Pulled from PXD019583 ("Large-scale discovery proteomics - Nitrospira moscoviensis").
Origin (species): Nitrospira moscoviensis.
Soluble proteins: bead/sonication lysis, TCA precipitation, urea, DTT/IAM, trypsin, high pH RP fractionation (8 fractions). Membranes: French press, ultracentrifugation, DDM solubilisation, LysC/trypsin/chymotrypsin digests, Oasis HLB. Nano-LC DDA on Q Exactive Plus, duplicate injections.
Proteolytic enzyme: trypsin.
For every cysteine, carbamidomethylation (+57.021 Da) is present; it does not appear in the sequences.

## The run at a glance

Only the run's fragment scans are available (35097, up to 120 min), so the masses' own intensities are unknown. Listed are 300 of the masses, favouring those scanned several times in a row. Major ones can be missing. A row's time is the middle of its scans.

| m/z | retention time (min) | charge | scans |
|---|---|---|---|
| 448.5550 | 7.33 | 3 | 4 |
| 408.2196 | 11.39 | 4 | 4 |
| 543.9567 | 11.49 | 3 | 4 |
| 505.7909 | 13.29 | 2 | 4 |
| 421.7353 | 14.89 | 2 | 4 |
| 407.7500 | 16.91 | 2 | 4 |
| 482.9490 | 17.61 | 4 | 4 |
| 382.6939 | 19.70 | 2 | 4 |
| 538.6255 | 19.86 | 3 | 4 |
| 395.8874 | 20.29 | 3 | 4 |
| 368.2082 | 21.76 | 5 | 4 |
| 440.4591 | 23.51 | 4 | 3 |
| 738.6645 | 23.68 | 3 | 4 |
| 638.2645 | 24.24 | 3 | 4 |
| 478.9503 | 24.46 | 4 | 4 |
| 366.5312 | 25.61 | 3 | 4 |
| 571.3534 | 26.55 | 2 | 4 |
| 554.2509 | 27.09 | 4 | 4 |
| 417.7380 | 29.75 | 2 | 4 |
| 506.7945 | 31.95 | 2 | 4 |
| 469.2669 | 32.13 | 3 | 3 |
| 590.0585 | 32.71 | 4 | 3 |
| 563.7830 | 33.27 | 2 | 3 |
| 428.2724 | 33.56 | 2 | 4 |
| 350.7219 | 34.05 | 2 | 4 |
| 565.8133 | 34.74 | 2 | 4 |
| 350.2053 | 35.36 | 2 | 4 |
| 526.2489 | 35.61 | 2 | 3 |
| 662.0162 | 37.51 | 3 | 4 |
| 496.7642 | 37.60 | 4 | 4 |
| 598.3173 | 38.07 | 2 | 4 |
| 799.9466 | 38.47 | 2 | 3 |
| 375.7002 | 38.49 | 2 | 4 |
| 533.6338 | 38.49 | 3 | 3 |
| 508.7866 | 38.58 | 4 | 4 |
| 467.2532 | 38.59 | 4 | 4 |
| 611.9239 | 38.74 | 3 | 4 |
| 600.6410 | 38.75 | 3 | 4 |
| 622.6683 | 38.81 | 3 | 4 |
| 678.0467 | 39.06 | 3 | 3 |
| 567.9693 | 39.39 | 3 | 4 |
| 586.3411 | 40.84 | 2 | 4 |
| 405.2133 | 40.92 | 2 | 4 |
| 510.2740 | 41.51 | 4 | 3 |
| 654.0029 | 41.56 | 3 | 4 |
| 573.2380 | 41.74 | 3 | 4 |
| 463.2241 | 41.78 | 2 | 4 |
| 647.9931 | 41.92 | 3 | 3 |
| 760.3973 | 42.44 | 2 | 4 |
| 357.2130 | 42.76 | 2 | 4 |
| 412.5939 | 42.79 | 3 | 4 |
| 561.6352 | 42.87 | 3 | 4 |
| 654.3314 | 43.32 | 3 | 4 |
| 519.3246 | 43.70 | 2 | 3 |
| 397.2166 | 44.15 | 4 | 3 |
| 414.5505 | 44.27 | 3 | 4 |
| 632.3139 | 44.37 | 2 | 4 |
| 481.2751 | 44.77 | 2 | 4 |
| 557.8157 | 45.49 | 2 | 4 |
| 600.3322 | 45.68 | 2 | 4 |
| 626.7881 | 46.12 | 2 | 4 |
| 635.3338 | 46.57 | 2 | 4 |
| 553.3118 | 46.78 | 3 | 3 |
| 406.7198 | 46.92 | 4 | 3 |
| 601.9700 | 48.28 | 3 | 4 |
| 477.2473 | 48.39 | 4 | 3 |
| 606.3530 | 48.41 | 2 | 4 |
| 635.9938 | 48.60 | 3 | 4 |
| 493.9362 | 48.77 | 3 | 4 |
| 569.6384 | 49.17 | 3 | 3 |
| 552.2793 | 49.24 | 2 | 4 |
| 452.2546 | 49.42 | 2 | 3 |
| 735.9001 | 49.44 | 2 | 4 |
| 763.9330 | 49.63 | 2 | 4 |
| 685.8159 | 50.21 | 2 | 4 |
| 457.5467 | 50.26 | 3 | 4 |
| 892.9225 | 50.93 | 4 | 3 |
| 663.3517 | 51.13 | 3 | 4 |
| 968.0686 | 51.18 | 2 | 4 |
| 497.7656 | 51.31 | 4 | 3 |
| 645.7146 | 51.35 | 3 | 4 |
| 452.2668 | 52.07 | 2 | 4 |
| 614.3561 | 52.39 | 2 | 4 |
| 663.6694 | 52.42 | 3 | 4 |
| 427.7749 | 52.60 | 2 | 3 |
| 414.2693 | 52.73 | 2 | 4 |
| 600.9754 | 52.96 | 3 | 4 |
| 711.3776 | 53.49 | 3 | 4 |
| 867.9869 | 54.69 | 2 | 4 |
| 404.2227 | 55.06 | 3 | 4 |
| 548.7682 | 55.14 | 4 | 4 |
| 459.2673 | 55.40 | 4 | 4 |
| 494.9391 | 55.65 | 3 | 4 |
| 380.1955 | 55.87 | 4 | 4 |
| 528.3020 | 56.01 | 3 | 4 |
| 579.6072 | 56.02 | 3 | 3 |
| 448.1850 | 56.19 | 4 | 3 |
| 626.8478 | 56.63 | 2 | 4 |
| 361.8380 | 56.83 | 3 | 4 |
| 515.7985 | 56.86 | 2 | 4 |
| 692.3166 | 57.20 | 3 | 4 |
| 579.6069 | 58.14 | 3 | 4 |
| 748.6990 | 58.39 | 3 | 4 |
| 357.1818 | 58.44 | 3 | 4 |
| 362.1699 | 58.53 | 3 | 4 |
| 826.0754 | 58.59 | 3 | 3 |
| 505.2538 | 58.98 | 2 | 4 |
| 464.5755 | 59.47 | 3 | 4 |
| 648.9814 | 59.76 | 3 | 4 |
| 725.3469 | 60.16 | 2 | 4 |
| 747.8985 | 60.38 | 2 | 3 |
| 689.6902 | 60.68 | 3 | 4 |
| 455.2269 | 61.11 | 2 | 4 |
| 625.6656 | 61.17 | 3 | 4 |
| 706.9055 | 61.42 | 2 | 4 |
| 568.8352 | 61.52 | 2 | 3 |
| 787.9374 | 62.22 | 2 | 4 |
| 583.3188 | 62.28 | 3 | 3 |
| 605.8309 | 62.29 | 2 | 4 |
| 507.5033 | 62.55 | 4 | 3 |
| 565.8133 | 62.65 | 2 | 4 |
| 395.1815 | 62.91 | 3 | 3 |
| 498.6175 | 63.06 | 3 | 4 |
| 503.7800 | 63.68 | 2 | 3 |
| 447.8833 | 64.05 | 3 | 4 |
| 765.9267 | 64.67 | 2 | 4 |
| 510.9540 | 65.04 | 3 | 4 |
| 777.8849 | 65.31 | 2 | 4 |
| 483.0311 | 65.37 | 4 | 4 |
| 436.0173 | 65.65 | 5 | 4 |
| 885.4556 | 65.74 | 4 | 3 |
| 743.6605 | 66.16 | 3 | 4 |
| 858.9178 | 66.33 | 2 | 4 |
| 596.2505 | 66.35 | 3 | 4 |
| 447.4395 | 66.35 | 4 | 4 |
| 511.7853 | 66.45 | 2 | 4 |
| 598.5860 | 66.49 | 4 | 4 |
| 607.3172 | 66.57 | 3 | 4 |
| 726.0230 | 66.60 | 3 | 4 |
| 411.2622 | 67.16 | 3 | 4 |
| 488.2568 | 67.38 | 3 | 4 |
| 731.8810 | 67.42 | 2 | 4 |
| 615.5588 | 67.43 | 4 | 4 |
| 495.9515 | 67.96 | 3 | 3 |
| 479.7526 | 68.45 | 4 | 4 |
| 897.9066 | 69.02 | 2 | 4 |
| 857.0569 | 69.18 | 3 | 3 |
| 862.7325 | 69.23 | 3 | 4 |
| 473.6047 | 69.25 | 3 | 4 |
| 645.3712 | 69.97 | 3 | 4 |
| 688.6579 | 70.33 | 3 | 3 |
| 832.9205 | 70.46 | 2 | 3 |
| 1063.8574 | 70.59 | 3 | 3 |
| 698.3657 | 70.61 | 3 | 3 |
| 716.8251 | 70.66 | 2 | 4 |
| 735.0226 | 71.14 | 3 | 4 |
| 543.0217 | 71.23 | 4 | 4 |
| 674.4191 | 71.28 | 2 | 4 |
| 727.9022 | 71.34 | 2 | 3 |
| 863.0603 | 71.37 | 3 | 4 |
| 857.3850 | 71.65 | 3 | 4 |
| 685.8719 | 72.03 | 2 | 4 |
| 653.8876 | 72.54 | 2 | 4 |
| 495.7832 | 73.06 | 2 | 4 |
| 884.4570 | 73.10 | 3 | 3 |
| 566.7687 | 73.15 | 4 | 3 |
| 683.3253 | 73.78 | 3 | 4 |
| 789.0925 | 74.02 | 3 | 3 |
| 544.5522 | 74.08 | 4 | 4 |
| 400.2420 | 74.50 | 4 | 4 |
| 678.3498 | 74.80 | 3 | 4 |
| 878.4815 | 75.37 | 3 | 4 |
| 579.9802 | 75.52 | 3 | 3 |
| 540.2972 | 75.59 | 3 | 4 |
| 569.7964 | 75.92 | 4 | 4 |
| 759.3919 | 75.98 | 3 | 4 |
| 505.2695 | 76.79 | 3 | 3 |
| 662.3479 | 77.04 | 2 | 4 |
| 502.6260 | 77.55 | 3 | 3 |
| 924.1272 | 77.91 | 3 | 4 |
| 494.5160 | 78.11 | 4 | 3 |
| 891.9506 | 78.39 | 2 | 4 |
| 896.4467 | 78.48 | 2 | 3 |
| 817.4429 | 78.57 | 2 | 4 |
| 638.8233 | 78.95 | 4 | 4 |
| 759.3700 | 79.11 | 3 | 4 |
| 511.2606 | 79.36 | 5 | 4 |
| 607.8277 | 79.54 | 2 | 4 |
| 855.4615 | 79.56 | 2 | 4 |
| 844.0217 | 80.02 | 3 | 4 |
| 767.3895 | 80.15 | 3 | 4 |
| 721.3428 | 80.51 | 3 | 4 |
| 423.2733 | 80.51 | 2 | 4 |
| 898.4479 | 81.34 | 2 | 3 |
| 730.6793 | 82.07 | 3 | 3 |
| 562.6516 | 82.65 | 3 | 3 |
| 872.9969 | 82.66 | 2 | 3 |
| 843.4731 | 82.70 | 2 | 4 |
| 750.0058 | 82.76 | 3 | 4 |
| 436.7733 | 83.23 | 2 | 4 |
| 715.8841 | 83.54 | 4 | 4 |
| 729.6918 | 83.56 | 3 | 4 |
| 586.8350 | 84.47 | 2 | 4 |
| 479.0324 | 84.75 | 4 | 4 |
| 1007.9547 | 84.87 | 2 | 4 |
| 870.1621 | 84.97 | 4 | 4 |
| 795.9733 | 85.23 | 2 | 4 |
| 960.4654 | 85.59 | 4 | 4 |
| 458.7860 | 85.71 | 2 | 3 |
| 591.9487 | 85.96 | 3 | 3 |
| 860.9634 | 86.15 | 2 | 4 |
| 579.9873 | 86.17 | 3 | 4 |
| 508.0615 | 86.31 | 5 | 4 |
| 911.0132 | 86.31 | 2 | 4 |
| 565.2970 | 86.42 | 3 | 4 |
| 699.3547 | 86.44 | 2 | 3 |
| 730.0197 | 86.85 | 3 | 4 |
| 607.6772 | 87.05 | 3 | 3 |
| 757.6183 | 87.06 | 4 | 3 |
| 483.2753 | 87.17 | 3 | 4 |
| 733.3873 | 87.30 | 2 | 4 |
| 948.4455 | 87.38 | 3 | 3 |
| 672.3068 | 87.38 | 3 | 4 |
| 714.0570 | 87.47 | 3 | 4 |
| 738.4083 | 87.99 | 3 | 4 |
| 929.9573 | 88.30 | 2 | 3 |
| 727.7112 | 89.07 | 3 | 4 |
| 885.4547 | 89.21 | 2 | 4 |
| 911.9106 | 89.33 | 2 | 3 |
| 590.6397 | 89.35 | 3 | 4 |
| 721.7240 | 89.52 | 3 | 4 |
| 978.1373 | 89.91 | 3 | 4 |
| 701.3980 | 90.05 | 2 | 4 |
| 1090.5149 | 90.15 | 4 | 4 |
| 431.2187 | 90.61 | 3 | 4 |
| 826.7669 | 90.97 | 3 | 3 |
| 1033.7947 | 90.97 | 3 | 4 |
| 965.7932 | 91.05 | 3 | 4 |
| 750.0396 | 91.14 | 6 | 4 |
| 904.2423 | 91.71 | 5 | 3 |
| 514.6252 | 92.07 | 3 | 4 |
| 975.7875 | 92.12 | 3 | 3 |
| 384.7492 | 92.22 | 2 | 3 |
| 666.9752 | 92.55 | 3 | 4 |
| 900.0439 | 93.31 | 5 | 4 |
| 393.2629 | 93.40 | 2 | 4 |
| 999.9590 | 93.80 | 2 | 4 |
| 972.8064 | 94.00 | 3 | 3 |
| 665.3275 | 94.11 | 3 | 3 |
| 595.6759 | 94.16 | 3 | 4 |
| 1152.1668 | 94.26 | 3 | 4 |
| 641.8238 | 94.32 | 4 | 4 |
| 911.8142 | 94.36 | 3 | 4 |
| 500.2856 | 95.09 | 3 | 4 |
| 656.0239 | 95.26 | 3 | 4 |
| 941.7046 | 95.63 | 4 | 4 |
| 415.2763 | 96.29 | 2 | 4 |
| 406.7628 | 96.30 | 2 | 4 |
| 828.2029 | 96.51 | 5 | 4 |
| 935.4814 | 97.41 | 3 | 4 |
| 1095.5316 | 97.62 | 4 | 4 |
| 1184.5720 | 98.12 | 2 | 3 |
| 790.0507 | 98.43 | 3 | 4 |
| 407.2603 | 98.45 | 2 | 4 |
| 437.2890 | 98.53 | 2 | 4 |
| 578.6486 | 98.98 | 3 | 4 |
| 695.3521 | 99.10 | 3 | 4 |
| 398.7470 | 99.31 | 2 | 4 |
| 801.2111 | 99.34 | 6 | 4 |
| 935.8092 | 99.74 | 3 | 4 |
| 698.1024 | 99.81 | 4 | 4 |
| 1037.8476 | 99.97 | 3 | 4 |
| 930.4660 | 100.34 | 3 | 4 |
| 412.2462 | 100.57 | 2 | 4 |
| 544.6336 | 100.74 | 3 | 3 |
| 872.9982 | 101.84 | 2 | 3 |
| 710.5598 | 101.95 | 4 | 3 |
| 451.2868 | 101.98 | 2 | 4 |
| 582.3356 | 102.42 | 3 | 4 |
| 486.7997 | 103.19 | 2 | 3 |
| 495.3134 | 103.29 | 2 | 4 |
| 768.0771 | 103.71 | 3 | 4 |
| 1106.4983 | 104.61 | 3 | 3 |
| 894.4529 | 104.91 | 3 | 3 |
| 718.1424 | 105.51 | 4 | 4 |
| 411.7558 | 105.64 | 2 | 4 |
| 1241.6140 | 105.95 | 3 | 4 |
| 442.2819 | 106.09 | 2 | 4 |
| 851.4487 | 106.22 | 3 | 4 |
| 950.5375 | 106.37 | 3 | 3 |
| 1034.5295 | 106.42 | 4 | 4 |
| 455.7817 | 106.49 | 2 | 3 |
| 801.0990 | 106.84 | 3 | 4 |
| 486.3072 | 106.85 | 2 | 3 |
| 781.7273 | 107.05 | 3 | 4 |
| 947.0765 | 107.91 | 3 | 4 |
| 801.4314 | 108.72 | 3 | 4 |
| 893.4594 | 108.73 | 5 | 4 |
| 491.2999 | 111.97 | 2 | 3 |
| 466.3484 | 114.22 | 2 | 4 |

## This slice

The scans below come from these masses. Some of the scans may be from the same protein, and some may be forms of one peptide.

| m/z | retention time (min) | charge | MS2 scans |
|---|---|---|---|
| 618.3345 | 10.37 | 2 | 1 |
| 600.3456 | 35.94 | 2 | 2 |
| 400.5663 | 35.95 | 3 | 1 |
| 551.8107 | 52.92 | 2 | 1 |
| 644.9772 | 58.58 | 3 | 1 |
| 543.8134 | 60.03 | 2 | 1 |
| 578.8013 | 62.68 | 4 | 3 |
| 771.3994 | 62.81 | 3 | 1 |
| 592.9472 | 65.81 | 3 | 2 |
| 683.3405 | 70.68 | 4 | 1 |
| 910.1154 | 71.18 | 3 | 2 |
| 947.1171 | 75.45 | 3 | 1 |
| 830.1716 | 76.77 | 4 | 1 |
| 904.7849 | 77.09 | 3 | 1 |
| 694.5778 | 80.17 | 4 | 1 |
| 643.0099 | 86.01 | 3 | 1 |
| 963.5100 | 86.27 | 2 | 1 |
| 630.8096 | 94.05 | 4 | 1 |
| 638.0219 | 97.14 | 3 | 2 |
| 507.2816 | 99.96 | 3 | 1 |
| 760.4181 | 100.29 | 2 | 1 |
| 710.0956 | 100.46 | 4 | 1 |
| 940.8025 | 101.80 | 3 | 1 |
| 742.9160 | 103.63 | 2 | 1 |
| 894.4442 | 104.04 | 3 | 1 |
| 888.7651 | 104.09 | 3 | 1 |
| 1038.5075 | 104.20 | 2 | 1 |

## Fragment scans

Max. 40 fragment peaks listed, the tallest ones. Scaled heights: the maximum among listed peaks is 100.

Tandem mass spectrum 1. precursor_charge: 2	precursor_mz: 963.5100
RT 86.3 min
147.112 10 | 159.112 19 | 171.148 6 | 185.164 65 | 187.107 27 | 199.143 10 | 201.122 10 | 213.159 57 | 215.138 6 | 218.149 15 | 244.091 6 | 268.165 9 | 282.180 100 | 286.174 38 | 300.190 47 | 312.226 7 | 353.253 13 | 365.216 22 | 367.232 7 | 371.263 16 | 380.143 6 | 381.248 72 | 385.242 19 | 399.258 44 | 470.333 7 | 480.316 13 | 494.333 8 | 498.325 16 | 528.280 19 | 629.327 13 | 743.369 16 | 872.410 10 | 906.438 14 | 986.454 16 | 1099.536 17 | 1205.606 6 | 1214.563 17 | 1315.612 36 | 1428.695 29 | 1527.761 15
Fragment ions:
| m/z | ion |
|---|---|
| 147.112 | y1 +K |
| 218.149 | y2 +A |
| 365.216 | y3 +F |
| 528.280 | y4 +Y |
| 629.327 | y5 +T |
| 743.369 | y6 +N |
| 872.410 | y7 +E |
| 986.454 | y8 +N |
| 1099.536 | y9 +L |
| 1214.563 | y10 +D |
| 1315.612 | y11 +T |
| 1428.695 | y12 +I |
| 1527.761 | y13 +V |
| 213.159 | b2 +VI |
| 300.190 | b3 +S |
| 399.258 | b4 +V |
| 498.325 | b5 +V |
| 201.122 | y2-NH3 |
| 282.180 | b3-H2O |
| 381.248 | b4-H2O |
| 480.316 | b5-H2O |
| 185.164 | a2 |
| 371.263 | a4 |
| 470.333 | a5 |
| 159.112 | int SV-CO |
| 171.148 | int VV-CO |
| 187.107 | int SV |
| 199.143 | int VV |
| 215.138 | int IT |
| 244.091 | int NE |
| 268.165 | int SVV-H2O |
| 286.174 | int SVV |
| 312.226 | int VVI |
Possible sequences:
- VISVVITDLNENTYFAK | 0.99

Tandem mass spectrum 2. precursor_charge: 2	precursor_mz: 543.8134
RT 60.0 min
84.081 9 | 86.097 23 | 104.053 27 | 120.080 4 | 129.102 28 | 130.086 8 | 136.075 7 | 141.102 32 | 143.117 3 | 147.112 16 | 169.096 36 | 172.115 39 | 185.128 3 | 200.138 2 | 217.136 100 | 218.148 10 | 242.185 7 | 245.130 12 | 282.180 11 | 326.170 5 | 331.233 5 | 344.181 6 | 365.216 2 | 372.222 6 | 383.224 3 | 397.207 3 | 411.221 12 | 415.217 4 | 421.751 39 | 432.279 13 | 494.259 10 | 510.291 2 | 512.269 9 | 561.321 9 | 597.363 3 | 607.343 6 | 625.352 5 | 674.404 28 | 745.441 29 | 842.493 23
Fragment ions:
| m/z | ion |
|---|---|
| 147.112 | y1 +K |
| 218.148 | y2 +A |
| 331.233 | y3 +L |
| 432.279 | y4 +T |
| 561.321 | y5 +E |
| 674.404 | y6 +L |
| 745.441 | y7 +A |
| 842.493 | y8 +P |
| 421.751 | y8(2+) |
| 245.130 | b2 +ML |
| 129.102 | y1-H2O |
| 130.086 | y1-NH3 |
| 200.138 | y2-H2O |
| 217.136 | a2 |
| 141.102 | int PA-CO |
| 169.096 | int PA |
| 185.128 | int AL |
| 282.180 | int LPA |
| 326.170 | int LET-H2O |
| 344.181 | int LET |
| 411.221 | int PALE |
| 415.217 | int ALET |
| 512.269 | int PALET |
| 625.352 | int PALETL |
| 84.081 | K-NH3 immonium |
| 86.097 | L/I immonium |
| 104.053 | M immonium |
Possible sequences:
- MLPALETLAK | 0.99

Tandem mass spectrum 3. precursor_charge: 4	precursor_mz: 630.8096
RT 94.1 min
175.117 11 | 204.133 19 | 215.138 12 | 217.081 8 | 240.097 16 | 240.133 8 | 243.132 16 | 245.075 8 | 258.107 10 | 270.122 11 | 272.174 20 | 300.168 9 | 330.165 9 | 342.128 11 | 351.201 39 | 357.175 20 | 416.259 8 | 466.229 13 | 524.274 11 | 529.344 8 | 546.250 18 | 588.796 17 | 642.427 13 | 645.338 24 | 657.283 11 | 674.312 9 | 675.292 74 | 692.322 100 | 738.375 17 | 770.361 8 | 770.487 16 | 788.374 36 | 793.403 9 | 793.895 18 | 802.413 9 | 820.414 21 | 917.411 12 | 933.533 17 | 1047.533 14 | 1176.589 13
Fragment ions:
| m/z | ion |
|---|---|
| 204.133 | y2 +GK |
| 351.201 | y3 +F |
| 466.229 | y4 +D |
| 692.322 | y6 +PE |
| 820.414 | y7 +K |
| 1047.533 | y9 +NL |
| 524.274 | y9(2+) |
| 1176.589 | y10 +E |
| 588.796 | y10(2+) |
| 645.338 | y11(2+) +L |
| 738.375 | y12(2+) +W |
| 802.413 | y13(2+) +Q |
| 546.250 | b5 |
| 675.292 | b6 +E |
| 788.374 | b7 +L |
| 917.411 | b8 +E |
| 674.312 | y6-H2O |
| 793.403 | y13-H2O(2+) |
| 793.895 | y13-NH3(2+) |
| 240.133 | b2-NH3 |
| 657.283 | b6-H2O |
| 770.361 | b7-H2O |
| 215.138 | int EL-CO |
| 217.081 | int DE-CO |
| 240.097 | int EQ-H2O |
| 243.132 | int EL |
| 245.075 | int DE |
| 258.107 | int EQ |
| 272.174 | int WL-CO |
| 300.168 | int WL |
| 342.128 | int PED |
| 357.175 | int LEN |
Possible sequences:
- KQSSDELEQWLENLKPEDFGK | 0.99

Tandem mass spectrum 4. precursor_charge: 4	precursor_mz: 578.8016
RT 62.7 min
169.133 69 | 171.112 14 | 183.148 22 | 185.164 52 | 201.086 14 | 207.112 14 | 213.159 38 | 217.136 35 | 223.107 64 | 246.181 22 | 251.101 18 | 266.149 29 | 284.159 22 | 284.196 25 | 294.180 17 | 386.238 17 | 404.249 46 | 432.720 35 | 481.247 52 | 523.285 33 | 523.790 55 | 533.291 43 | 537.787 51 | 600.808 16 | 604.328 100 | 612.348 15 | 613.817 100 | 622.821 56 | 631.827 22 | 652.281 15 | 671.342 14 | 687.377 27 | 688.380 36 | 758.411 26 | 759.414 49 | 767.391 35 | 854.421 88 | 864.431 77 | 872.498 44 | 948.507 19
Fragment ions:
| m/z | ion |
|---|---|
| 246.181 | y2 +VK |
| 404.249 | y4 +GT |
| 533.291 | y5 +E |
| 604.328 | y6 +A |
| 767.391 | y7 +Y |
| 854.421 | y8 +S |
| 213.159 | b2 +LV |
| 612.348 | b5 +VHY |
| 864.431 | b7 +HD |
| 432.720 | b7(2+) |
| 481.247 | b8(2+) +P |
| 537.787 | b9(2+) +L |
| 631.827 | b11(2+) +TS |
| 386.238 | y4-H2O |
| 622.821 | b11-H2O(2+) |
| 671.342 | b12-H2O(2+) |
| 185.164 | a2 |
| 201.086 | int AE |
| 223.107 | int SY-CO |
| 251.101 | int SY |
| 266.149 | int SPV-H2O |
| 284.159 | int SPV |
Possible sequences:
- LVVHYHDPLTSPVSYAEGTVK | 0.99

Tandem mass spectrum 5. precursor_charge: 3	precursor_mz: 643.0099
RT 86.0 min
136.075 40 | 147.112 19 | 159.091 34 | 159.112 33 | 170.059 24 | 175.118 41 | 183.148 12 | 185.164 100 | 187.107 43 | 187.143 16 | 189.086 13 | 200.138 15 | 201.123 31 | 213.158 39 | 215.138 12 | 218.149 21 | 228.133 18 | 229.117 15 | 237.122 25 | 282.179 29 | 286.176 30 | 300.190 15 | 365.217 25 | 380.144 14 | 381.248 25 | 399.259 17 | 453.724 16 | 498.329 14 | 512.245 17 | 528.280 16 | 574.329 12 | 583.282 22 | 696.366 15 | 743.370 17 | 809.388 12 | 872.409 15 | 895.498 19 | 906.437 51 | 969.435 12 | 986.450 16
Fragment ions:
| m/z | ion |
|---|---|
| 147.112 | y1 +K |
| 218.149 | y2 +A |
| 365.217 | y3 +F |
| 528.280 | y4 +Y |
| 743.370 | y6 +NT |
| 872.409 | y7 +E |
| 986.450 | y8 +N |
| 213.158 | b2 +VI |
| 300.190 | b3 +S |
| 399.259 | b4 +V |
| 498.329 | b5 +V |
| 200.138 | y2-H2O |
| 201.123 | y2-NH3 |
| 969.435 | y8-NH3 |
| 282.179 | b3-H2O |
| 381.248 | b4-H2O |
| 185.164 | a2 |
| 159.112 | int SV-CO |
| 187.107 | int SV |
| 187.143 | int IT-CO |
| 215.138 | int IT |
| 228.133 | int LN |
| 229.117 | int DL |
| 286.176 | int SVV |
| 136.075 | Y immonium |
Possible sequences:
- VISVVITDLNENTYFAK isolated at M+1 | 0.99

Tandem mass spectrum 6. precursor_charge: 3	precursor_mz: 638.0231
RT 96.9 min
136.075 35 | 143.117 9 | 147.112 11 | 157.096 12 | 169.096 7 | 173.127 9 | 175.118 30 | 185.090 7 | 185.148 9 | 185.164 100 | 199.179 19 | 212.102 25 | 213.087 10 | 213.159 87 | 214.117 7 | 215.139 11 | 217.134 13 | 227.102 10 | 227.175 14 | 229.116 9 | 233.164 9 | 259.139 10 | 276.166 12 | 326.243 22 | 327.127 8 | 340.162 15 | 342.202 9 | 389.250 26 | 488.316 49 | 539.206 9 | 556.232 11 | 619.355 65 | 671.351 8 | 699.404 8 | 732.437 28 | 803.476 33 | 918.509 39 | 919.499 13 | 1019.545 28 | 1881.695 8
Fragment ions:
| m/z | ion |
|---|---|
| 175.118 | y1 +R |
| 276.166 | y2 +T |
| 389.250 | y3 +L |
| 488.316 | y4 +V |
| 619.355 | y5 +M |
| 732.437 | y6 +L |
| 803.476 | y7 +A |
| 918.509 | y8 +D |
| 1019.545 | y9 +T |
| 213.159 | b2 +VL |
| 326.243 | b3 +I |
| 259.139 | y2-NH3 |
| 671.351 | y12-NH3(2+) |
| 185.164 | a2 |
| 185.090 | int DP-CO |
| 199.179 | int LI-CO |
| 212.102 | int PN |
| 213.087 | int DP |
| 215.139 | int LT |
| 227.175 | int LI |
| 229.116 | int ID |
| 327.127 | int DPN |
| 340.162 | int PNQ |
| 342.202 | int IID |
| 556.232 | int PNQTD |
Possible sequences:
- VLIIDPNQTDALMVLTR | 0.99

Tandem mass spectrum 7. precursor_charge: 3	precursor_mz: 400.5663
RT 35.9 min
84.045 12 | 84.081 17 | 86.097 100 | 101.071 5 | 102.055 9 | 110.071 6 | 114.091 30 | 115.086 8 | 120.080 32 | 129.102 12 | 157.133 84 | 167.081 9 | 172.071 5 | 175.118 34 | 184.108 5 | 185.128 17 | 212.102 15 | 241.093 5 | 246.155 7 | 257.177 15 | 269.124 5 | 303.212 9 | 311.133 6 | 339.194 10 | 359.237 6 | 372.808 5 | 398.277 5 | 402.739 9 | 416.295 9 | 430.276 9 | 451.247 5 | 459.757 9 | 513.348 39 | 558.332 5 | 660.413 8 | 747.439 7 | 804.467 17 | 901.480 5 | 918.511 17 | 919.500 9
Fragment ions:
| m/z | ion |
|---|---|
| 175.118 | y1 +R |
| 303.212 | y2 +K |
| 416.295 | y3 +L |
| 513.348 | y4 +P |
| 257.177 | y4(2+) |
| 660.413 | y5 +F |
| 747.439 | y6 +S |
| 804.467 | y7 +G |
| 402.739 | y7(2+) |
| 918.511 | y8 +N |
| 459.757 | y8(2+) |
| 339.194 | y9(3+) +P |
| 185.128 | b2 +AI |
| 901.480 | y8-NH3 |
| 451.247 | y8-NH3(2+) |
| 157.133 | a2 |
| 172.071 | int NG |
| 184.108 | int PN-CO |
| 212.102 | int PN |
| 269.124 | int PNG |
| 84.081 | K-NH3 immonium |
| 86.097 | L/I immonium |
| 120.080 | F immonium |
Possible sequences:
- AIPNGSFPLKR | 0.99

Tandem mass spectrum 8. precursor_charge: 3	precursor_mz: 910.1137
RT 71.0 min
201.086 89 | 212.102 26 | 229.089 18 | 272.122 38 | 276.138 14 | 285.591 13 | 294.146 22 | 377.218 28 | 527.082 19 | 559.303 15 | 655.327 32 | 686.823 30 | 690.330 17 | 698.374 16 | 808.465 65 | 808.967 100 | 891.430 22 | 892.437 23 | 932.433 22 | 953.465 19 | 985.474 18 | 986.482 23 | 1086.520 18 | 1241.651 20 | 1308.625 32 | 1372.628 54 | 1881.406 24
Fragment ions:
| m/z | ion |
|---|---|
| 294.146 | y2 +M(+15.99)K |
| 1372.628 | y11 |
| 686.823 | y11(2+) |
| 985.474 | y17(2+) |
| 201.086 | b2 +AE |
| 272.122 | b3 +A |
| 276.138 | y2-H2O |
| 377.218 | y3-CH4SO |
Possible sequences:
- AEASSISLALENVAPPRPMTHDFM(+15.99)K | 0.50
- AEASSISLALENVAPPRPM(+15.99)THDFMK | 0.10

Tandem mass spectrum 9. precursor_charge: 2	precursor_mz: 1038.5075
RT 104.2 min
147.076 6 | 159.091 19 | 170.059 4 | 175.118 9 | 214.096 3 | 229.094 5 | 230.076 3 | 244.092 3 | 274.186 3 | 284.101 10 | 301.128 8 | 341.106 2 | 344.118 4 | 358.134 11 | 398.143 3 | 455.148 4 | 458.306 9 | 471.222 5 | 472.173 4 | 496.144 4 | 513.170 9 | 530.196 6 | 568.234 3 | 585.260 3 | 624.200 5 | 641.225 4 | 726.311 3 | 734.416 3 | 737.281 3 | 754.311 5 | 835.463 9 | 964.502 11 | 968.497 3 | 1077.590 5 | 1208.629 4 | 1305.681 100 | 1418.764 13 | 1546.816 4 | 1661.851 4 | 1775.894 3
Fragment ions:
| m/z | ion |
|---|---|
| 175.118 | y1 +R |
| 274.186 | y2 +V |
| 458.306 | y4 +AL |
| 734.416 | y6 +FE |
| 835.463 | y7 +T |
| 964.502 | y8 +E |
| 1077.590 | y9 +I |
| 1208.629 | y10 +M |
| 1305.681 | y11 +P |
| 1418.764 | y12 +L |
| 1546.816 | y13 +Q |
| 1661.851 | y14 +D |
| 1775.894 | y15 +N |
| 301.128 | b2 +WN |
| 530.196 | b4 +ND |
| 284.101 | b2-NH3 |
| 398.143 | b3-NH3 |
| 513.170 | b4-NH3 |
| 641.225 | b5-NH3 |
| 754.311 | b6-NH3 |
| 230.076 | int ND |
| 244.092 | int DQ |
| 344.118 | int NND |
| 358.134 | int NDQ |
| 471.222 | int PMIE |
| 472.173 | int NNDQ |
| 159.091 | W immonium |
Possible sequences:
- WNNDQLPMIETFEALVR | 0.99

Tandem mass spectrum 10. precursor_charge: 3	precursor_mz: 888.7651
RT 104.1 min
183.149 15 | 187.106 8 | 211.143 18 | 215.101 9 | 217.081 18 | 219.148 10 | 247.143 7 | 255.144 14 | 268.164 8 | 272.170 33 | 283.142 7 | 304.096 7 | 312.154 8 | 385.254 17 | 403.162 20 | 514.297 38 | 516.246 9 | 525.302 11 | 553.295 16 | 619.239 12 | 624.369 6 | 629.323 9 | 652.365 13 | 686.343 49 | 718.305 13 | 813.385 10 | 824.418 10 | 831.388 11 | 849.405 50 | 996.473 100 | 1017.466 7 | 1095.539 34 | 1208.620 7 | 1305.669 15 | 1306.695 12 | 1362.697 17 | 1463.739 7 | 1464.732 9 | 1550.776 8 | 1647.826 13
Fragment ions:
| m/z | ion |
|---|---|
| 272.170 | y2 +PR |
| 385.254 | y3 +L |
| 514.297 | y4 +E |
| 629.323 | y5 +D |
| 686.343 | y6 +G |
| 849.405 | y7 +Y |
| 996.473 | y8 +F |
| 1095.539 | y9 +V |
| 1208.620 | y10 +L |
| 1305.669 | y11 +P |
| 1362.697 | y12 +G |
| 1463.739 | y13 +T |
| 1550.776 | y14 +S |
| 1647.826 | y15 +P |
| 824.418 | y15(2+) |
| 217.081 | b2 +TD |
| 619.239 | b6 |
| 718.305 | b7 +V |
| 831.388 | b8 +L |
| 1017.466 | b9 +W |
| 255.144 | y2-NH3 |
| 183.149 | int PL-CO |
| 187.106 | int DV-CO |
| 211.143 | int PL |
| 215.101 | int DV |
| 219.148 | int VF-CO |
| 247.143 | int VF |
| 268.164 | int GPL |
| 304.096 | int GMD |
| 403.162 | int DVGM |
| 553.295 | int PSTGPL |
| 1464.732 | y13+i |
Possible sequences:
- TDVGMDVLWPSTGPLVFYGDELPR | 0.99

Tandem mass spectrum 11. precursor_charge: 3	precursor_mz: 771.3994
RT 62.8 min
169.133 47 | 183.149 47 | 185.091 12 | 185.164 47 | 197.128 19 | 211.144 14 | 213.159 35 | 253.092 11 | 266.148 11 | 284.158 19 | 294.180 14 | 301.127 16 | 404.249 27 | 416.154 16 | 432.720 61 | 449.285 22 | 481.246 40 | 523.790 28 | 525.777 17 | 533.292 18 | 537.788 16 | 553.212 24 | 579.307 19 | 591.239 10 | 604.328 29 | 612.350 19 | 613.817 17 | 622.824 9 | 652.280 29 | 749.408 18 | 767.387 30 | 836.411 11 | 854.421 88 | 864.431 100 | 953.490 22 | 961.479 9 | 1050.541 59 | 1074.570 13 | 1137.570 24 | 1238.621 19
Same neutral mass as scan 4, in a different charge state and at about the same time. Recurring here: that scan's b7(2+), b8(2+), b9(2+), y4, y5, y6, y7 and y8.
Fragment ions:
| m/z | ion |
|---|---|
| 404.249 | y4 |
| 533.292 | y5 +E |
| 604.328 | y6 +A |
| 767.387 | y7 +Y |
| 854.421 | y8 +S |
| 953.490 | y9 +V |
| 1050.541 | y10 +P |
| 525.777 | y10(2+) |
| 1137.570 | y11 +S |
| 1238.621 | y12 +T |
| 213.159 | b2 +LV |
| 449.285 | b4 +VH |
| 612.350 | b5 +Y |
| 749.408 | b6 +H |
| 864.431 | b7 +D |
| 432.720 | b7(2+) |
| 961.479 | b8 +P |
| 481.246 | b8(2+) |
| 1074.570 | b9 +L |
| 537.788 | b9(2+) |
| 836.411 | y8-H2O |
| 579.307 | b10-H2O(2+) |
| 622.824 | b11-H2O(2+) |
| 185.164 | a2 |
| 169.133 | int PV-CO |
| 183.149 | int PL-CO |
| 185.091 | int SP |
| 197.128 | int PV |
| 211.144 | int PL |
| 253.092 | int HD |
| 266.148 | int SPV-H2O |
| 284.158 | int SPV |
| 301.127 | int HY |
| 416.154 | int YHD |
| 553.212 | int HYHD |
Possible sequences:
- LVVHYHDPLTSPVSYAEGTVK | 0.99

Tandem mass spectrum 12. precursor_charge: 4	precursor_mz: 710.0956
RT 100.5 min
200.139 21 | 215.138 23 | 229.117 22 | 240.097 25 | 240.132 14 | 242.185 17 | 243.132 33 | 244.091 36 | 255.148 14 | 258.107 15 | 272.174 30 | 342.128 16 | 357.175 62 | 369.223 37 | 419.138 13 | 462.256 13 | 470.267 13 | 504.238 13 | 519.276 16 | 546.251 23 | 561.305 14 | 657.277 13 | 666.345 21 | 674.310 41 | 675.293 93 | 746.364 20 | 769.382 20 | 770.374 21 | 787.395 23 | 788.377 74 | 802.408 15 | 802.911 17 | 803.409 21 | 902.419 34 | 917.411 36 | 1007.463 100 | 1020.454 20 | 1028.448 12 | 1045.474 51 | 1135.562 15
Fragment ions:
| m/z | ion |
|---|---|
| 462.256 | y4 |
| 519.276 | y5 +G |
| 666.345 | y6 +F |
| 1007.463 | y9 +PED |
| 504.238 | y9(2+) |
| 1135.562 | y10 +K |
| 746.364 | y13(2+) +ENL |
| 802.911 | y14(2+) +L |
| 546.251 | b5 |
| 675.293 | b6 +E |
| 788.377 | b7 +L |
| 917.411 | b8 +E |
| 1045.474 | b9 +Q |
| 240.132 | b2-NH3 |
| 657.277 | b6-H2O |
| 770.374 | b7-H2O |
| 1028.448 | b9-NH3 |
| 215.138 | int EL-CO |
| 229.117 | int LD |
| 240.097 | int EQ-H2O |
| 242.185 | int LK |
| 243.132 | int EL |
| 244.091 | int EN |
| 258.107 | int EQ |
| 342.128 | int PED |
| 357.175 | int LEN |
| 419.138 | int SSDE |
| 674.310 | int PEDFGK |
| 803.409 | y14(2+)+i |
Possible sequences:
- KQSSDELEQWLENLKPEDFGKLDS isolated at M+2 | 0.99

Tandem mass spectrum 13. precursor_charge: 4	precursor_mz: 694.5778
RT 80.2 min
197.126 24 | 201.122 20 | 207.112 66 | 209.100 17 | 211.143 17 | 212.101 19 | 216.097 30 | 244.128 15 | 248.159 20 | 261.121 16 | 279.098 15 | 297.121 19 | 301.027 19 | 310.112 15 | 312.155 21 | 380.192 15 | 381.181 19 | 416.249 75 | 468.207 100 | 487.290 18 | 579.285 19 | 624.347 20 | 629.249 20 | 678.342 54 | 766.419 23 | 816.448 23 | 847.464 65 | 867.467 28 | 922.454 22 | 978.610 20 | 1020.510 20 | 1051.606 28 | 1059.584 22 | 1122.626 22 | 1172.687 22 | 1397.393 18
Fragment ions:
| m/z | ion |
|---|---|
| 248.159 | y2 +TK |
| 416.249 | y4 +PA |
| 487.290 | y5 +A |
| 624.347 | y6 +H |
| 766.419 | y8 +AA |
| 867.467 | y9 +T |
| 1122.626 | y12 +AAL |
| 207.112 | a2 |
| 244.128 | int TAA |
| 468.207 | int PPASD |
Possible sequences:
- AYPPASDPIYDDCWAALTAAHAPATK isolated at M+2 | 0.90

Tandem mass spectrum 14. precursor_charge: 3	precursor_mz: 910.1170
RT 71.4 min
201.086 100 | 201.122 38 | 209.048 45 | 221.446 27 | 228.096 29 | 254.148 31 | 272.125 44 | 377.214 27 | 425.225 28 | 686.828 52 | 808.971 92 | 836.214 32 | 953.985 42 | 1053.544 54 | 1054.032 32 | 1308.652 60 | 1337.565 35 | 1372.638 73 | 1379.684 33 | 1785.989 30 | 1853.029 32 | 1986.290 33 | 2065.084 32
Fragment ions:
| m/z | ion |
|---|---|
| 425.225 | y3 +FMK |
| 1372.638 | y11 |
| 686.828 | y11(2+) |
| 201.086 | b2 +AE |
| 272.125 | b3 +A |
| 1308.652 | y11-CH4SO |
| 1379.684 | y12-CH4SO |
Possible sequences:
- AEASSISLALENVAPPRPM(+15.99)THDFMK | 0.55
- AEASSISLALENVAPPRPMTHDFM(+15.99)K | 0.05

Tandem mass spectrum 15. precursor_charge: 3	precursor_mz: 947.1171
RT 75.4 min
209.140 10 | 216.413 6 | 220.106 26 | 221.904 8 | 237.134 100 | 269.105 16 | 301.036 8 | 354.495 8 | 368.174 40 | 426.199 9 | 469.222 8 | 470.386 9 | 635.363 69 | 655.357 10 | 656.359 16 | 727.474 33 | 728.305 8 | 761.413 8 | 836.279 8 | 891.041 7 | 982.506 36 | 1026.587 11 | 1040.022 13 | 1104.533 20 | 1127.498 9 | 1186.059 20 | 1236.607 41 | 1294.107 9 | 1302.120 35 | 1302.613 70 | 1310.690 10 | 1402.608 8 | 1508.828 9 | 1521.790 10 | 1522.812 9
Fragment ions:
| m/z | ion |
|---|---|
| 727.474 | y7 |
| 1026.587 | y10 +PSD |
| 635.363 | y12(2+) +SR |
| 982.506 | y18(2+) |
| 1040.022 | y19(2+) +D |
| 1104.533 | y20(2+) +E |
| 1186.059 | y21(2+) +Y |
| 1236.607 | y22(2+) +T |
| 1302.120 | y23(2+) +M |
| 237.134 | b2 +VH |
| 368.174 | b3 +M |
| 469.222 | b4 +T |
| 728.305 | b12(2+) |
| 209.140 | a2 |
| 269.105 | int HM |
| 1302.613 | y23(2+)+i |
Possible sequences:
- VHMTYEDSEYTVDSRPSDAIALALR | 0.90

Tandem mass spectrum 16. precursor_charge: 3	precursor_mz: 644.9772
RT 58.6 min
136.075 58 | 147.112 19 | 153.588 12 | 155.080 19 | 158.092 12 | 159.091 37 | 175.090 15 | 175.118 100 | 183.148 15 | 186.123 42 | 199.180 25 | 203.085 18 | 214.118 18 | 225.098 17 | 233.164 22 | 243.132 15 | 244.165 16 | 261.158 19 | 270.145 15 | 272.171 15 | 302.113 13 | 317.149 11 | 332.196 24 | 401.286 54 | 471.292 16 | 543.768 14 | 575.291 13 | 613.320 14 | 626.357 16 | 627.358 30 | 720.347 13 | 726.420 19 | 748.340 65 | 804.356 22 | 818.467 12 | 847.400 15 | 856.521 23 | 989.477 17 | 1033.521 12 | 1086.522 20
Fragment ions:
| m/z | ion |
|---|---|
| 175.118 | y1 +R |
| 575.291 | y4 +DVW |
| 804.356 | y6 +ND |
| 989.477 | y8 +GK |
| 1086.522 | y9 +P |
| 543.768 | y9(2+) |
| 748.340 | b5 |
| 847.400 | b6 +V |
| 158.092 | y1-NH3 |
| 720.347 | a5 |
| 159.091 | W immonium |
Possible sequences:
- RWFEEVPGKNDDVWR | 0.90

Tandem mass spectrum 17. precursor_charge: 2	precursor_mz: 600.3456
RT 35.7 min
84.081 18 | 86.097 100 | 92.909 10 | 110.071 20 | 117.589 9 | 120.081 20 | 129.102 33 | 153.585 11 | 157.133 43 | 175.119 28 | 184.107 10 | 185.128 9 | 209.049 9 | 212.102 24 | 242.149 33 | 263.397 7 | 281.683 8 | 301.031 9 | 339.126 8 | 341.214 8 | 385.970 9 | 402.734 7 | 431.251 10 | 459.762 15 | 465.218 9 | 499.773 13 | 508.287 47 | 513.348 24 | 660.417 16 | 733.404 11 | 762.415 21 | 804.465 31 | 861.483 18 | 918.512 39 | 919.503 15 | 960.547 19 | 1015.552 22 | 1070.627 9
The same neutral mass as scan 7, in a different charge state and at about the same time. Shared peaks include that scan's b2, y1, y4, y5, y7, y7(2+), y8 and y8(2+).
Fragment ions:
| m/z | ion |
|---|---|
| 175.119 | y1 +R |
| 513.348 | y4 +PLK |
| 660.417 | y5 +F |
| 804.465 | y7 +GS |
| 402.734 | y7(2+) |
| 918.512 | y8 +N |
| 459.762 | y8(2+) |
| 1015.552 | y9 +P |
| 508.287 | y9(2+) |
| 185.128 | b2 +AI |
| 499.773 | y9-NH3(2+) |
| 157.133 | a2 |
| 184.107 | int PN-CO |
| 212.102 | int PN |
| 84.081 | K-NH3 immonium |
| 86.097 | L/I immonium |
| 120.081 | F immonium |
Possible sequences:
- AIPNGSFPLKR | 0.99

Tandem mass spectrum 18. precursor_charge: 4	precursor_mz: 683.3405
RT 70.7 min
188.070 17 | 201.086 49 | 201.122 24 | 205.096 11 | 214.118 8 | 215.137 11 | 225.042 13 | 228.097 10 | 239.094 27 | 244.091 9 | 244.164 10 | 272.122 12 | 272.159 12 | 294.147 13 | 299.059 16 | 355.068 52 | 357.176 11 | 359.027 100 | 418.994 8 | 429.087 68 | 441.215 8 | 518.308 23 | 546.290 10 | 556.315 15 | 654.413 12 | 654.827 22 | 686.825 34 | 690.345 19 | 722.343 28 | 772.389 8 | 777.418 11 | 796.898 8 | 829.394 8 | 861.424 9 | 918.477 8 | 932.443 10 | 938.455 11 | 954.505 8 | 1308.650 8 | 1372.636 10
Fragment ions:
| m/z | ion |
|---|---|
| 294.147 | y2 +M(+15.99)K |
| 441.215 | y3 +F |
| 1372.636 | y11 |
| 686.825 | y11(2+) |
| 722.343 | y12(2+) +A |
| 201.086 | b2 +AE |
| 272.122 | b3 +A |
| 1308.650 | y11-CH4SO |
| 654.827 | y11-CH4SO(2+) |
| 690.345 | y12-CH4SO(2+) |
| 272.159 | int SLA |
| 357.176 | int LEN |
Possible sequences:
- AEASSISLALENVAPPRPMTHDFM(+15.99)K isolated at M+2 | 0.80
- AEASSISLALEN(+0.98)VAPPRPMTHDFM(+15.99)K isolated at M+1 | 0.10

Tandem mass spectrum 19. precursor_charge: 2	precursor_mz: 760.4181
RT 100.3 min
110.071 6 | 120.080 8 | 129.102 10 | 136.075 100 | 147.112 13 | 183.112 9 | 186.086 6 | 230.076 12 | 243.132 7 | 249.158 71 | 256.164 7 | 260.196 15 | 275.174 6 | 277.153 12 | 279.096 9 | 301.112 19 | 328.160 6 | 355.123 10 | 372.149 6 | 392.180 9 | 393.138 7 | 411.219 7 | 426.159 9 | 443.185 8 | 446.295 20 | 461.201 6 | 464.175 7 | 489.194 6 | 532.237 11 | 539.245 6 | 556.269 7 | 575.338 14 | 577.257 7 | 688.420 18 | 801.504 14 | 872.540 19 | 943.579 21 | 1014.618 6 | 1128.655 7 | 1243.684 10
Fragment ions:
| m/z | ion |
|---|---|
| 147.112 | y1 +K |
| 260.196 | y2 +I |
| 446.295 | y4 +SV |
| 575.338 | y5 +E |
| 688.420 | y6 +I |
| 801.504 | y7 +I |
| 872.540 | y8 +A |
| 943.579 | y9 +A |
| 1014.618 | y10 +A |
| 1128.655 | y11 +N |
| 1243.684 | y12 +D |
| 277.153 | b2 +LY |
| 392.180 | b3 +D |
| 577.257 | b5 +NA |
| 129.102 | y1-H2O |
| 489.194 | b4-NH3 |
| 249.158 | a2 |
| 186.086 | int NA |
| 230.076 | int DN |
| 243.132 | int IE |
| 256.164 | int AAI |
| 279.096 | int YD |
| 301.112 | int DNA |
| 328.160 | int NAAA |
| 372.149 | int DNAA |
| 393.138 | int YDN |
| 464.175 | int YDNA |
| 136.075 | Y immonium |
Possible sequences:
- LYDNAAAIIESVIK | 0.99

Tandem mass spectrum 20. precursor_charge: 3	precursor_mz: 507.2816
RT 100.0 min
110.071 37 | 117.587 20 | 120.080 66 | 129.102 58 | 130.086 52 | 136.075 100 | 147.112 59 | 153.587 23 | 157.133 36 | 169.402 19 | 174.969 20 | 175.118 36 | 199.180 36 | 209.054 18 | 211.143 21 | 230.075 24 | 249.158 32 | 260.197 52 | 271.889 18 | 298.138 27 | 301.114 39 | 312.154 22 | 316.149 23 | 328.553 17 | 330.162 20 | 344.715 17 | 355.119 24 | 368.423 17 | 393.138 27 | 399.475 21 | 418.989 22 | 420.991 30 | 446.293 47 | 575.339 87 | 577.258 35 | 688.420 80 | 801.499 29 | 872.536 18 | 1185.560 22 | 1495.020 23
Same neutral mass as scan 19, at another charge and at about the same time. Shared peaks include scan 19's b5, y1, y2, y4, y5, y6, y7 and y8.
Fragment ions:
| m/z | ion |
|---|---|
| 147.112 | y1 +K |
| 260.197 | y2 +I |
| 446.293 | y4 +SV |
| 575.339 | y5 +E |
| 688.420 | y6 +I |
| 344.715 | y6(2+) |
| 801.499 | y7 +I |
| 872.536 | y8 +A |
| 577.258 | b5 |
| 129.102 | y1-H2O |
| 130.086 | y1-NH3 |
| 249.158 | a2 |
| 230.075 | int DN |
| 298.138 | int ESV-H2O |
| 301.114 | int DNA |
| 312.154 | int IES-H2O |
| 316.149 | int ESV |
| 330.162 | int IES |
| 393.138 | int YDN |
| 136.075 | Y immonium |
Possible sequences:
- LYDNAAAIIESVIK | 0.99

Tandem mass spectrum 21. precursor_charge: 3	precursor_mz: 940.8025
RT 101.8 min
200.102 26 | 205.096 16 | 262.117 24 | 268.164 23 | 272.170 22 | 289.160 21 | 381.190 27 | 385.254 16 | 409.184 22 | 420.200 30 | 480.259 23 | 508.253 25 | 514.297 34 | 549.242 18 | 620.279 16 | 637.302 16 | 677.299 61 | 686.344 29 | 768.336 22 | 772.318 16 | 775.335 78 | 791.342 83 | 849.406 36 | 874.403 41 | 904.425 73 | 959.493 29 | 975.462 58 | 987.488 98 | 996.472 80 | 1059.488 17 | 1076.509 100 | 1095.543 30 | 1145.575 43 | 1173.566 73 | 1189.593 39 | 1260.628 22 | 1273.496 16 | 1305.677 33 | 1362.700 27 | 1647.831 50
Compared with scan 10, the neutral mass is about 156.11 Da heavier. Shared peaks include that scan's y4, y6, y7, y8, y9, y11, y12 and y15. Shifted by that mass: that scan's b6 to 775.335 (b7 here), b7 to 874.403 (b8 here), b8 to 987.488 (b9 here), b9 to 1173.566 (b10 here).
Fragment ions:
| m/z | ion |
|---|---|
| 272.170 | y2 +PR |
| 385.254 | y3 +L |
| 514.297 | y4 +E |
| 686.344 | y6 +GD |
| 849.406 | y7 +Y |
| 996.472 | y8 +F |
| 1095.543 | y9 +V |
| 1305.677 | y11 +PL |
| 1362.700 | y12 +G |
| 1647.831 | y15 +PST |
| 775.335 | b7 |
| 874.403 | b8 +V |
| 987.488 | b9 +L |
| 1173.566 | b10 +W |
| 959.493 | a9 |
| 1145.575 | a10 |
| 268.164 | int GPL |
Possible sequences:
- RTDVGMDVLWPSTGPLVFYGDELPR | 0.99

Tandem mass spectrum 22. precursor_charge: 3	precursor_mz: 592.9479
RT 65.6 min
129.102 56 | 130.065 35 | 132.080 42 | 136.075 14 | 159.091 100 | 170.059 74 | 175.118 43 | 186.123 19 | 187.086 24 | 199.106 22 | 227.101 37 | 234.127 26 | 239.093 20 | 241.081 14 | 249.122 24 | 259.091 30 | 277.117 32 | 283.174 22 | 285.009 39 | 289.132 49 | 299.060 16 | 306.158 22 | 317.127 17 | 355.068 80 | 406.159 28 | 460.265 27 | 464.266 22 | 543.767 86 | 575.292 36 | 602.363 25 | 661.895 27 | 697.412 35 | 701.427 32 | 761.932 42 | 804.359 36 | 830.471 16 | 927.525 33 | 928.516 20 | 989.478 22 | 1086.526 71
Against scan 16, this peptide measures about 156.09 Da lighter. Shared peaks include scan 16's y1, y4, y6, y8, y9 and y9(2+).
Fragment ions:
| m/z | ion |
|---|---|
| 175.118 | y1 +R |
| 460.265 | y3 +VW |
| 575.292 | y4 +D |
| 804.359 | y6 +ND |
| 989.478 | y8 +GK |
| 1086.526 | y9 +P |
| 543.767 | y9(2+) |
| 306.158 | a2 |
| 283.174 | int PGK |
| 406.159 | int FEE |
| 159.091 | W immonium |
Possible sequences:
- WFEEVPGKNDDVWR | 0.90

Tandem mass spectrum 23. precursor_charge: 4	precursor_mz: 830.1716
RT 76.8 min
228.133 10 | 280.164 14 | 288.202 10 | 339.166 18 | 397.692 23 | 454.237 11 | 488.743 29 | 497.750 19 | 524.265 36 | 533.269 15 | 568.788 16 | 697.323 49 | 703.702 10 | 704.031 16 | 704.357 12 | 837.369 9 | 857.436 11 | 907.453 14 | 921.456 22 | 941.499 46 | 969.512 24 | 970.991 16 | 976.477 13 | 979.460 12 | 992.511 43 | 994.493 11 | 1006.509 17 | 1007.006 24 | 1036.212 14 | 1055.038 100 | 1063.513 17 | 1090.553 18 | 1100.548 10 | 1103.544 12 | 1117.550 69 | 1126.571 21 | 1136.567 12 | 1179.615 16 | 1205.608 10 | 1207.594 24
Fragment ions:
| m/z | ion |
|---|---|
| 1117.550 | y9 |
| 921.456 | y15(2+) |
| 970.991 | y16(2+) +V |
| 1006.509 | y17(2+) +A |
| 1055.038 | y18(2+) +P |
| 703.702 | y18(3+) |
| 1090.553 | y19(2+) +A |
| 697.323 | b7 |
| 397.692 | b8(2+) +P |
| 907.453 | b9 +L |
| 454.237 | b9(2+) |
| 994.493 | b10 +S |
| 497.750 | b10(2+) |
| 533.269 | b11(2+) +A |
| 1136.567 | b12 +A |
| 568.788 | b12(2+) |
| 1207.594 | b13 +A |
| 1100.548 | y9-NH3 |
| 976.477 | b10-H2O |
| 488.743 | b10-H2O(2+) |
| 524.265 | b11-H2O(2+) |
| 1179.615 | a13 |
| 228.133 | int VQ |
| 704.031 | y18(3+)+i |
| 1007.006 | y17(2+)+i |
Possible sequences:
- DAGRPAEPLSAAAPAVEVQRPDPMMVHLSFR isolated at M+2 | 0.90

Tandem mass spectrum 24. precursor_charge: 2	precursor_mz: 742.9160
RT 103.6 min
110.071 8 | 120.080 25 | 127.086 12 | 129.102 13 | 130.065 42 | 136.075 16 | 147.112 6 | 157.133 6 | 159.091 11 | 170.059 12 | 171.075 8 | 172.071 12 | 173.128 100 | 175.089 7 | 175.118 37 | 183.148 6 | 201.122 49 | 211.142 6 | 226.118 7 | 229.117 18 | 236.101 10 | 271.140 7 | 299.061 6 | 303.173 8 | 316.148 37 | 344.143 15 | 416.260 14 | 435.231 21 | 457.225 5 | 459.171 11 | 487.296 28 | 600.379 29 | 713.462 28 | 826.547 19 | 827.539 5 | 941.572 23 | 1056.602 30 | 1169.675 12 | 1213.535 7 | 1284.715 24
Fragment ions:
| m/z | ion |
|---|---|
| 175.118 | y1 +R |
| 303.173 | y2 +Q |
| 416.260 | y3 +L |
| 487.296 | y4 +A |
| 600.379 | y5 +L |
| 713.462 | y6 +L |
| 826.547 | y7 +L |
| 941.572 | y8 +D |
| 1056.602 | y9 +D |
| 1169.675 | y10 +L |
| 1284.715 | y11 +D |
| 201.122 | b2 +SI |
| 316.148 | b3 +D |
| 173.128 | a2 |
| 229.117 | int ID |
| 344.143 | int DLD |
| 457.225 | int IDLD |
| 459.171 | int DLDD |
Possible sequences:
- SIDLDDLLLALQR | 0.99

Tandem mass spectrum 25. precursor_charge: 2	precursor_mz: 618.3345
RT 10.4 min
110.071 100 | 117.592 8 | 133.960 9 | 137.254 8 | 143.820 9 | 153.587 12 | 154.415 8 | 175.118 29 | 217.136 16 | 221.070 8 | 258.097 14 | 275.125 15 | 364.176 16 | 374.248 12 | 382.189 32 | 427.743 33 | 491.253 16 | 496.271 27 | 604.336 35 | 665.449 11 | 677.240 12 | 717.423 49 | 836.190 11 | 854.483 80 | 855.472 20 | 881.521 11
Fragment ions:
| m/z | ion |
|---|---|
| 175.118 | y1 +R |
| 374.248 | y3 +AK |
| 604.336 | y5 +TE |
| 717.423 | y6 +L |
| 854.483 | y7 +H |
| 427.743 | y7(2+) |
| 496.271 | y8(2+) +H |
| 382.189 | b3 +MLH |
| 364.176 | b3-H2O |
| 217.136 | a2 |
| 275.125 | int HH |
| 110.071 | H immonium |
Possible sequences:
- MLHHLTEAKR | 0.99

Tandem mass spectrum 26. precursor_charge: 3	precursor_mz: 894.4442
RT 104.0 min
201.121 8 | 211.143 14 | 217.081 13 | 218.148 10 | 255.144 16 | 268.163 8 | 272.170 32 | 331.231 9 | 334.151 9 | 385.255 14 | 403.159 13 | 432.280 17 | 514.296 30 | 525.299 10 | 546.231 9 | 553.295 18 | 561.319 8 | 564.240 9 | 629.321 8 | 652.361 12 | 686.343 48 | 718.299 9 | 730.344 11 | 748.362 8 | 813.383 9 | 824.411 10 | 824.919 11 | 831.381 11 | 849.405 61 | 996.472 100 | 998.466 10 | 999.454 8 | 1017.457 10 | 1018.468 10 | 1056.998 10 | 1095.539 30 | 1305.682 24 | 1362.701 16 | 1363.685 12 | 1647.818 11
Fragment ions:
| m/z | ion |
|---|---|
| 272.170 | y2 +PR |
| 385.255 | y3 +L |
| 514.296 | y4 +E |
| 629.321 | y5 +D |
| 686.343 | y6 +G |
| 849.405 | y7 +Y |
| 996.472 | y8 +F |
| 1095.539 | y9 +V |
| 1305.682 | y11 +PL |
| 1362.701 | y12 +G |
| 1647.818 | y15 +PST |
| 824.411 | y15(2+) |
| 217.081 | b2 +TD |
| 718.299 | b7 |
| 831.381 | b8 +L |
| 255.144 | y2-NH3 |
| 813.383 | b8-H2O |
| 211.143 | int PL |
| 268.163 | int GPL |
| 403.159 | int DVGM |
| 553.295 | int PSTGPL |
| 824.919 | y15(2+)+i |
Possible sequences:
- TDVGMDVLW(+15.99)PSTGPLVFYGDELPR isolated at M+1 | 0.80
- TDVGMDVLWP(+15.99)STGPLVFYGDELPR isolated at M+1 | 0.05

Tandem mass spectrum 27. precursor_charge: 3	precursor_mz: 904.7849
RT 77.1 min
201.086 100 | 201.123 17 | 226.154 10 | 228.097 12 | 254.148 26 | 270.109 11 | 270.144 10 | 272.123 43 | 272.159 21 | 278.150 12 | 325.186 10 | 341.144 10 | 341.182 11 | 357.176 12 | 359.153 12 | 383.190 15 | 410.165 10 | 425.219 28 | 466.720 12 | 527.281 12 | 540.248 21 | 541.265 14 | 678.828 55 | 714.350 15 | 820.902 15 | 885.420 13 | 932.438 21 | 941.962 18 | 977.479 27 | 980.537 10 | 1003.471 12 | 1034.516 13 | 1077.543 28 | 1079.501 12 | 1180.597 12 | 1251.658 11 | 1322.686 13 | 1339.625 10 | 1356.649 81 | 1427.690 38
Fragment ions:
| m/z | ion |
|---|---|
| 278.150 | y2 +MK |
| 425.219 | y3 +F |
| 540.248 | y4 +D |
| 1356.649 | y11 |
| 678.828 | y11(2+) |
| 1427.690 | y12 +A |
| 714.350 | y12(2+) |
| 820.902 | y14(2+) +NV |
| 885.420 | y15(2+) +E |
| 941.962 | y16(2+) +L |
| 977.479 | y17(2+) +A |
| 1077.543 | y19(2+) +SL |
| 201.086 | b2 +AE |
| 272.123 | b3 +A |
| 359.153 | b4 +S |
| 1339.625 | y11-NH3 |
| 341.144 | b4-H2O |
| 541.265 | b6-H2O |
| 201.123 | int SI |
| 254.148 | int SLA-H2O |
| 272.159 | int SLA |
| 357.176 | int LEN |
Possible sequences:
- AEASSISLALENVAPPRPMTHDFMK | 0.99

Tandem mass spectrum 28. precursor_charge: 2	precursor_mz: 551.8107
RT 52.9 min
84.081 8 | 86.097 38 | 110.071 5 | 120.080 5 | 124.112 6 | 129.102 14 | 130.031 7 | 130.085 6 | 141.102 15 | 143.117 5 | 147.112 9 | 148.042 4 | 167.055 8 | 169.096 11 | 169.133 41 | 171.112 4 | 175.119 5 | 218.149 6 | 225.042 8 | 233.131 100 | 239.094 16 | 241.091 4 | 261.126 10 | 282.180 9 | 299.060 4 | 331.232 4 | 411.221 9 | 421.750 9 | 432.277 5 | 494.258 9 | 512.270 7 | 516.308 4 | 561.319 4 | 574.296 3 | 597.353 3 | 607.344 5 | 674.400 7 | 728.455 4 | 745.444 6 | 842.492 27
Against scan 2, this peptide measures about 15.99 Da heavier. Recurring here: scan 2's y2, y3, y4, y5, y6, y7, y8 and y8(2+). Shifted by that mass: scan 2's b2 to 261.126.
Fragment ions:
| m/z | ion |
|---|---|
| 147.112 | y1 +K |
| 218.149 | y2 +A |
| 331.232 | y3 +L |
| 432.277 | y4 +T |
| 561.319 | y5 +E |
| 674.400 | y6 +L |
| 745.444 | y7 +A |
| 842.492 | y8 +P |
| 421.750 | y8(2+) |
| 261.126 | b2 +M(+15.99)L |
| 129.102 | y1-H2O |
| 130.085 | y1-NH3 |
| 607.344 | b6-CH4SO |
| 233.131 | a2 |
| 141.102 | int PA-CO |
| 169.096 | int PA |
| 282.180 | int LPA |
| 411.221 | int PALE |
| 512.270 | int PALET |
| 84.081 | K-NH3 immonium |
| 86.097 | L/I immonium |
Possible sequences:
- M(+15.99)LPALETLAK | 0.99

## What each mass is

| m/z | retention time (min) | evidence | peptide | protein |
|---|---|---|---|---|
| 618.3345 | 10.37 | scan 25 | MLHHLTEAKR | Uncharacterized protein (A0A0K2GJ39) |
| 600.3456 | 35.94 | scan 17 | AIPNGSFPLKR | Uncharacterized protein (A0A0K2GJ39) |
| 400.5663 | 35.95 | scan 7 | AIPNGSFPLKR | Uncharacterized protein (A0A0K2GJ39) |
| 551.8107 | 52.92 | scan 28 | M(+15.99)LPALETLAK | Uncharacterized protein (A0A0K2GJ39) |
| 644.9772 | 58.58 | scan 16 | RWFEEVPGKNDDVWR | Uncharacterized protein (A0A0K2GJ39) |
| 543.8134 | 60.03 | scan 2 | MLPALETLAK | Uncharacterized protein (A0A0K2GJ39) |
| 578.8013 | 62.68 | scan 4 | LVVHYHDPLTSPVSYAEGTVK | Uncharacterized protein (A0A0K2GJ39) |
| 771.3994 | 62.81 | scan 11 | LVVHYHDPLTSPVSYAEGTVK | Uncharacterized protein (A0A0K2GJ39) |
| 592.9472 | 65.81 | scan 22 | WFEEVPGKNDDVWR | Uncharacterized protein (A0A0K2GJ39) |
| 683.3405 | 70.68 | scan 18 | AEASSISLALENVAPPRPMTHDFM(+15.99)K isolated at M+2 (uncertain) | BFN domain-containing protein (A0A0K2GBD7) |
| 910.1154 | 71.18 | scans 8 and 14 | AEASSISLALENVAPPRPM(+15.99)THDFMK (uncertain) | BFN domain-containing protein (A0A0K2GBD7), if the peptide is right |
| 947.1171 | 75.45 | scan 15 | VHMTYEDSEYTVDSRPSDAIALALR | BFN domain-containing protein (A0A0K2GBD7) |
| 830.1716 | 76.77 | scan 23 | DAGRPAEPLSAAAPAVEVQRPDPMMVHLSFR isolated at M+2 | atoC |
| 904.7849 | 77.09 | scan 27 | AEASSISLALENVAPPRPMTHDFMK | BFN domain-containing protein (A0A0K2GBD7) |
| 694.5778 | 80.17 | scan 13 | AYPPASDPIYDDCWAALTAAHAPATK isolated at M+2 | Uncharacterized protein (A0A0K2GJ39) |
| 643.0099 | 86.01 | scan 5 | VISVVITDLNENTYFAK isolated at M+1 | BFN domain-containing protein (A0A0K2GBD7) |
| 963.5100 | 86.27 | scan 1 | VISVVITDLNENTYFAK | BFN domain-containing protein (A0A0K2GBD7) |
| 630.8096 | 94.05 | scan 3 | KQSSDELEQWLENLKPEDFGK | BFN domain-containing protein (A0A0K2GBD7) |
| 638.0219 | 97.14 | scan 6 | VLIIDPNQTDALMVLTR | Uncharacterized protein (A0A0K2GJ39) |
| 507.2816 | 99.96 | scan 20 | LYDNAAAIIESVIK | rplA |
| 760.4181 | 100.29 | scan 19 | LYDNAAAIIESVIK | rplA |
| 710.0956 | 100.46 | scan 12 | KQSSDELEQWLENLKPEDFGKLDS isolated at M+2 | BFN domain-containing protein (A0A0K2GBD7) |
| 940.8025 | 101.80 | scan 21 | RTDVGMDVLWPSTGPLVFYGDELPR | Uncharacterized protein (A0A0K2GJ39) |
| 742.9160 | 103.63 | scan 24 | SIDLDDLLLALQR | atoC |
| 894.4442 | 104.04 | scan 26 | TDVGMDVLW(+15.99)PSTGPLVFYGDELPR isolated at M+1 (site uncertain) | Uncharacterized protein (A0A0K2GJ39) |
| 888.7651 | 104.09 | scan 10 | TDVGMDVLWPSTGPLVFYGDELPR | Uncharacterized protein (A0A0K2GJ39) |
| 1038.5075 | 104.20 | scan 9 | WNNDQLPMIETFEALVR | Uncharacterized protein (A0A0K2GJ39) |

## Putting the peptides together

- Scans 1, 3, 5, 12, 15, 18 and 27: 5 peptides of BFN domain-containing protein (NITMOv2_1764, A0A0K2GBD7). These scans cover residues 39-63, 73-114 and 128-151 of its 151 residues. Scans 8 and 14 may belong here too.
- Scans 2, 4, 6, 7, 9, 10, 11, 13, 16, 17, 21, 22, 25, 26 and 28: 11 peptides of Uncharacterized protein (NITMOv2_4591, A0A0K2GJ39). These scans cover residues 85-135, 164-174, 188-208, 312-328, 392-401, 419-435 and 514-537 of its 566 residues.
- Scans 23 and 24: 2 peptides of Sigma-54 dependent transcriptional regulator (atoC, A0A0K2GEN3). These scans cover residues 104-116 and 391-421 of its 470 residues.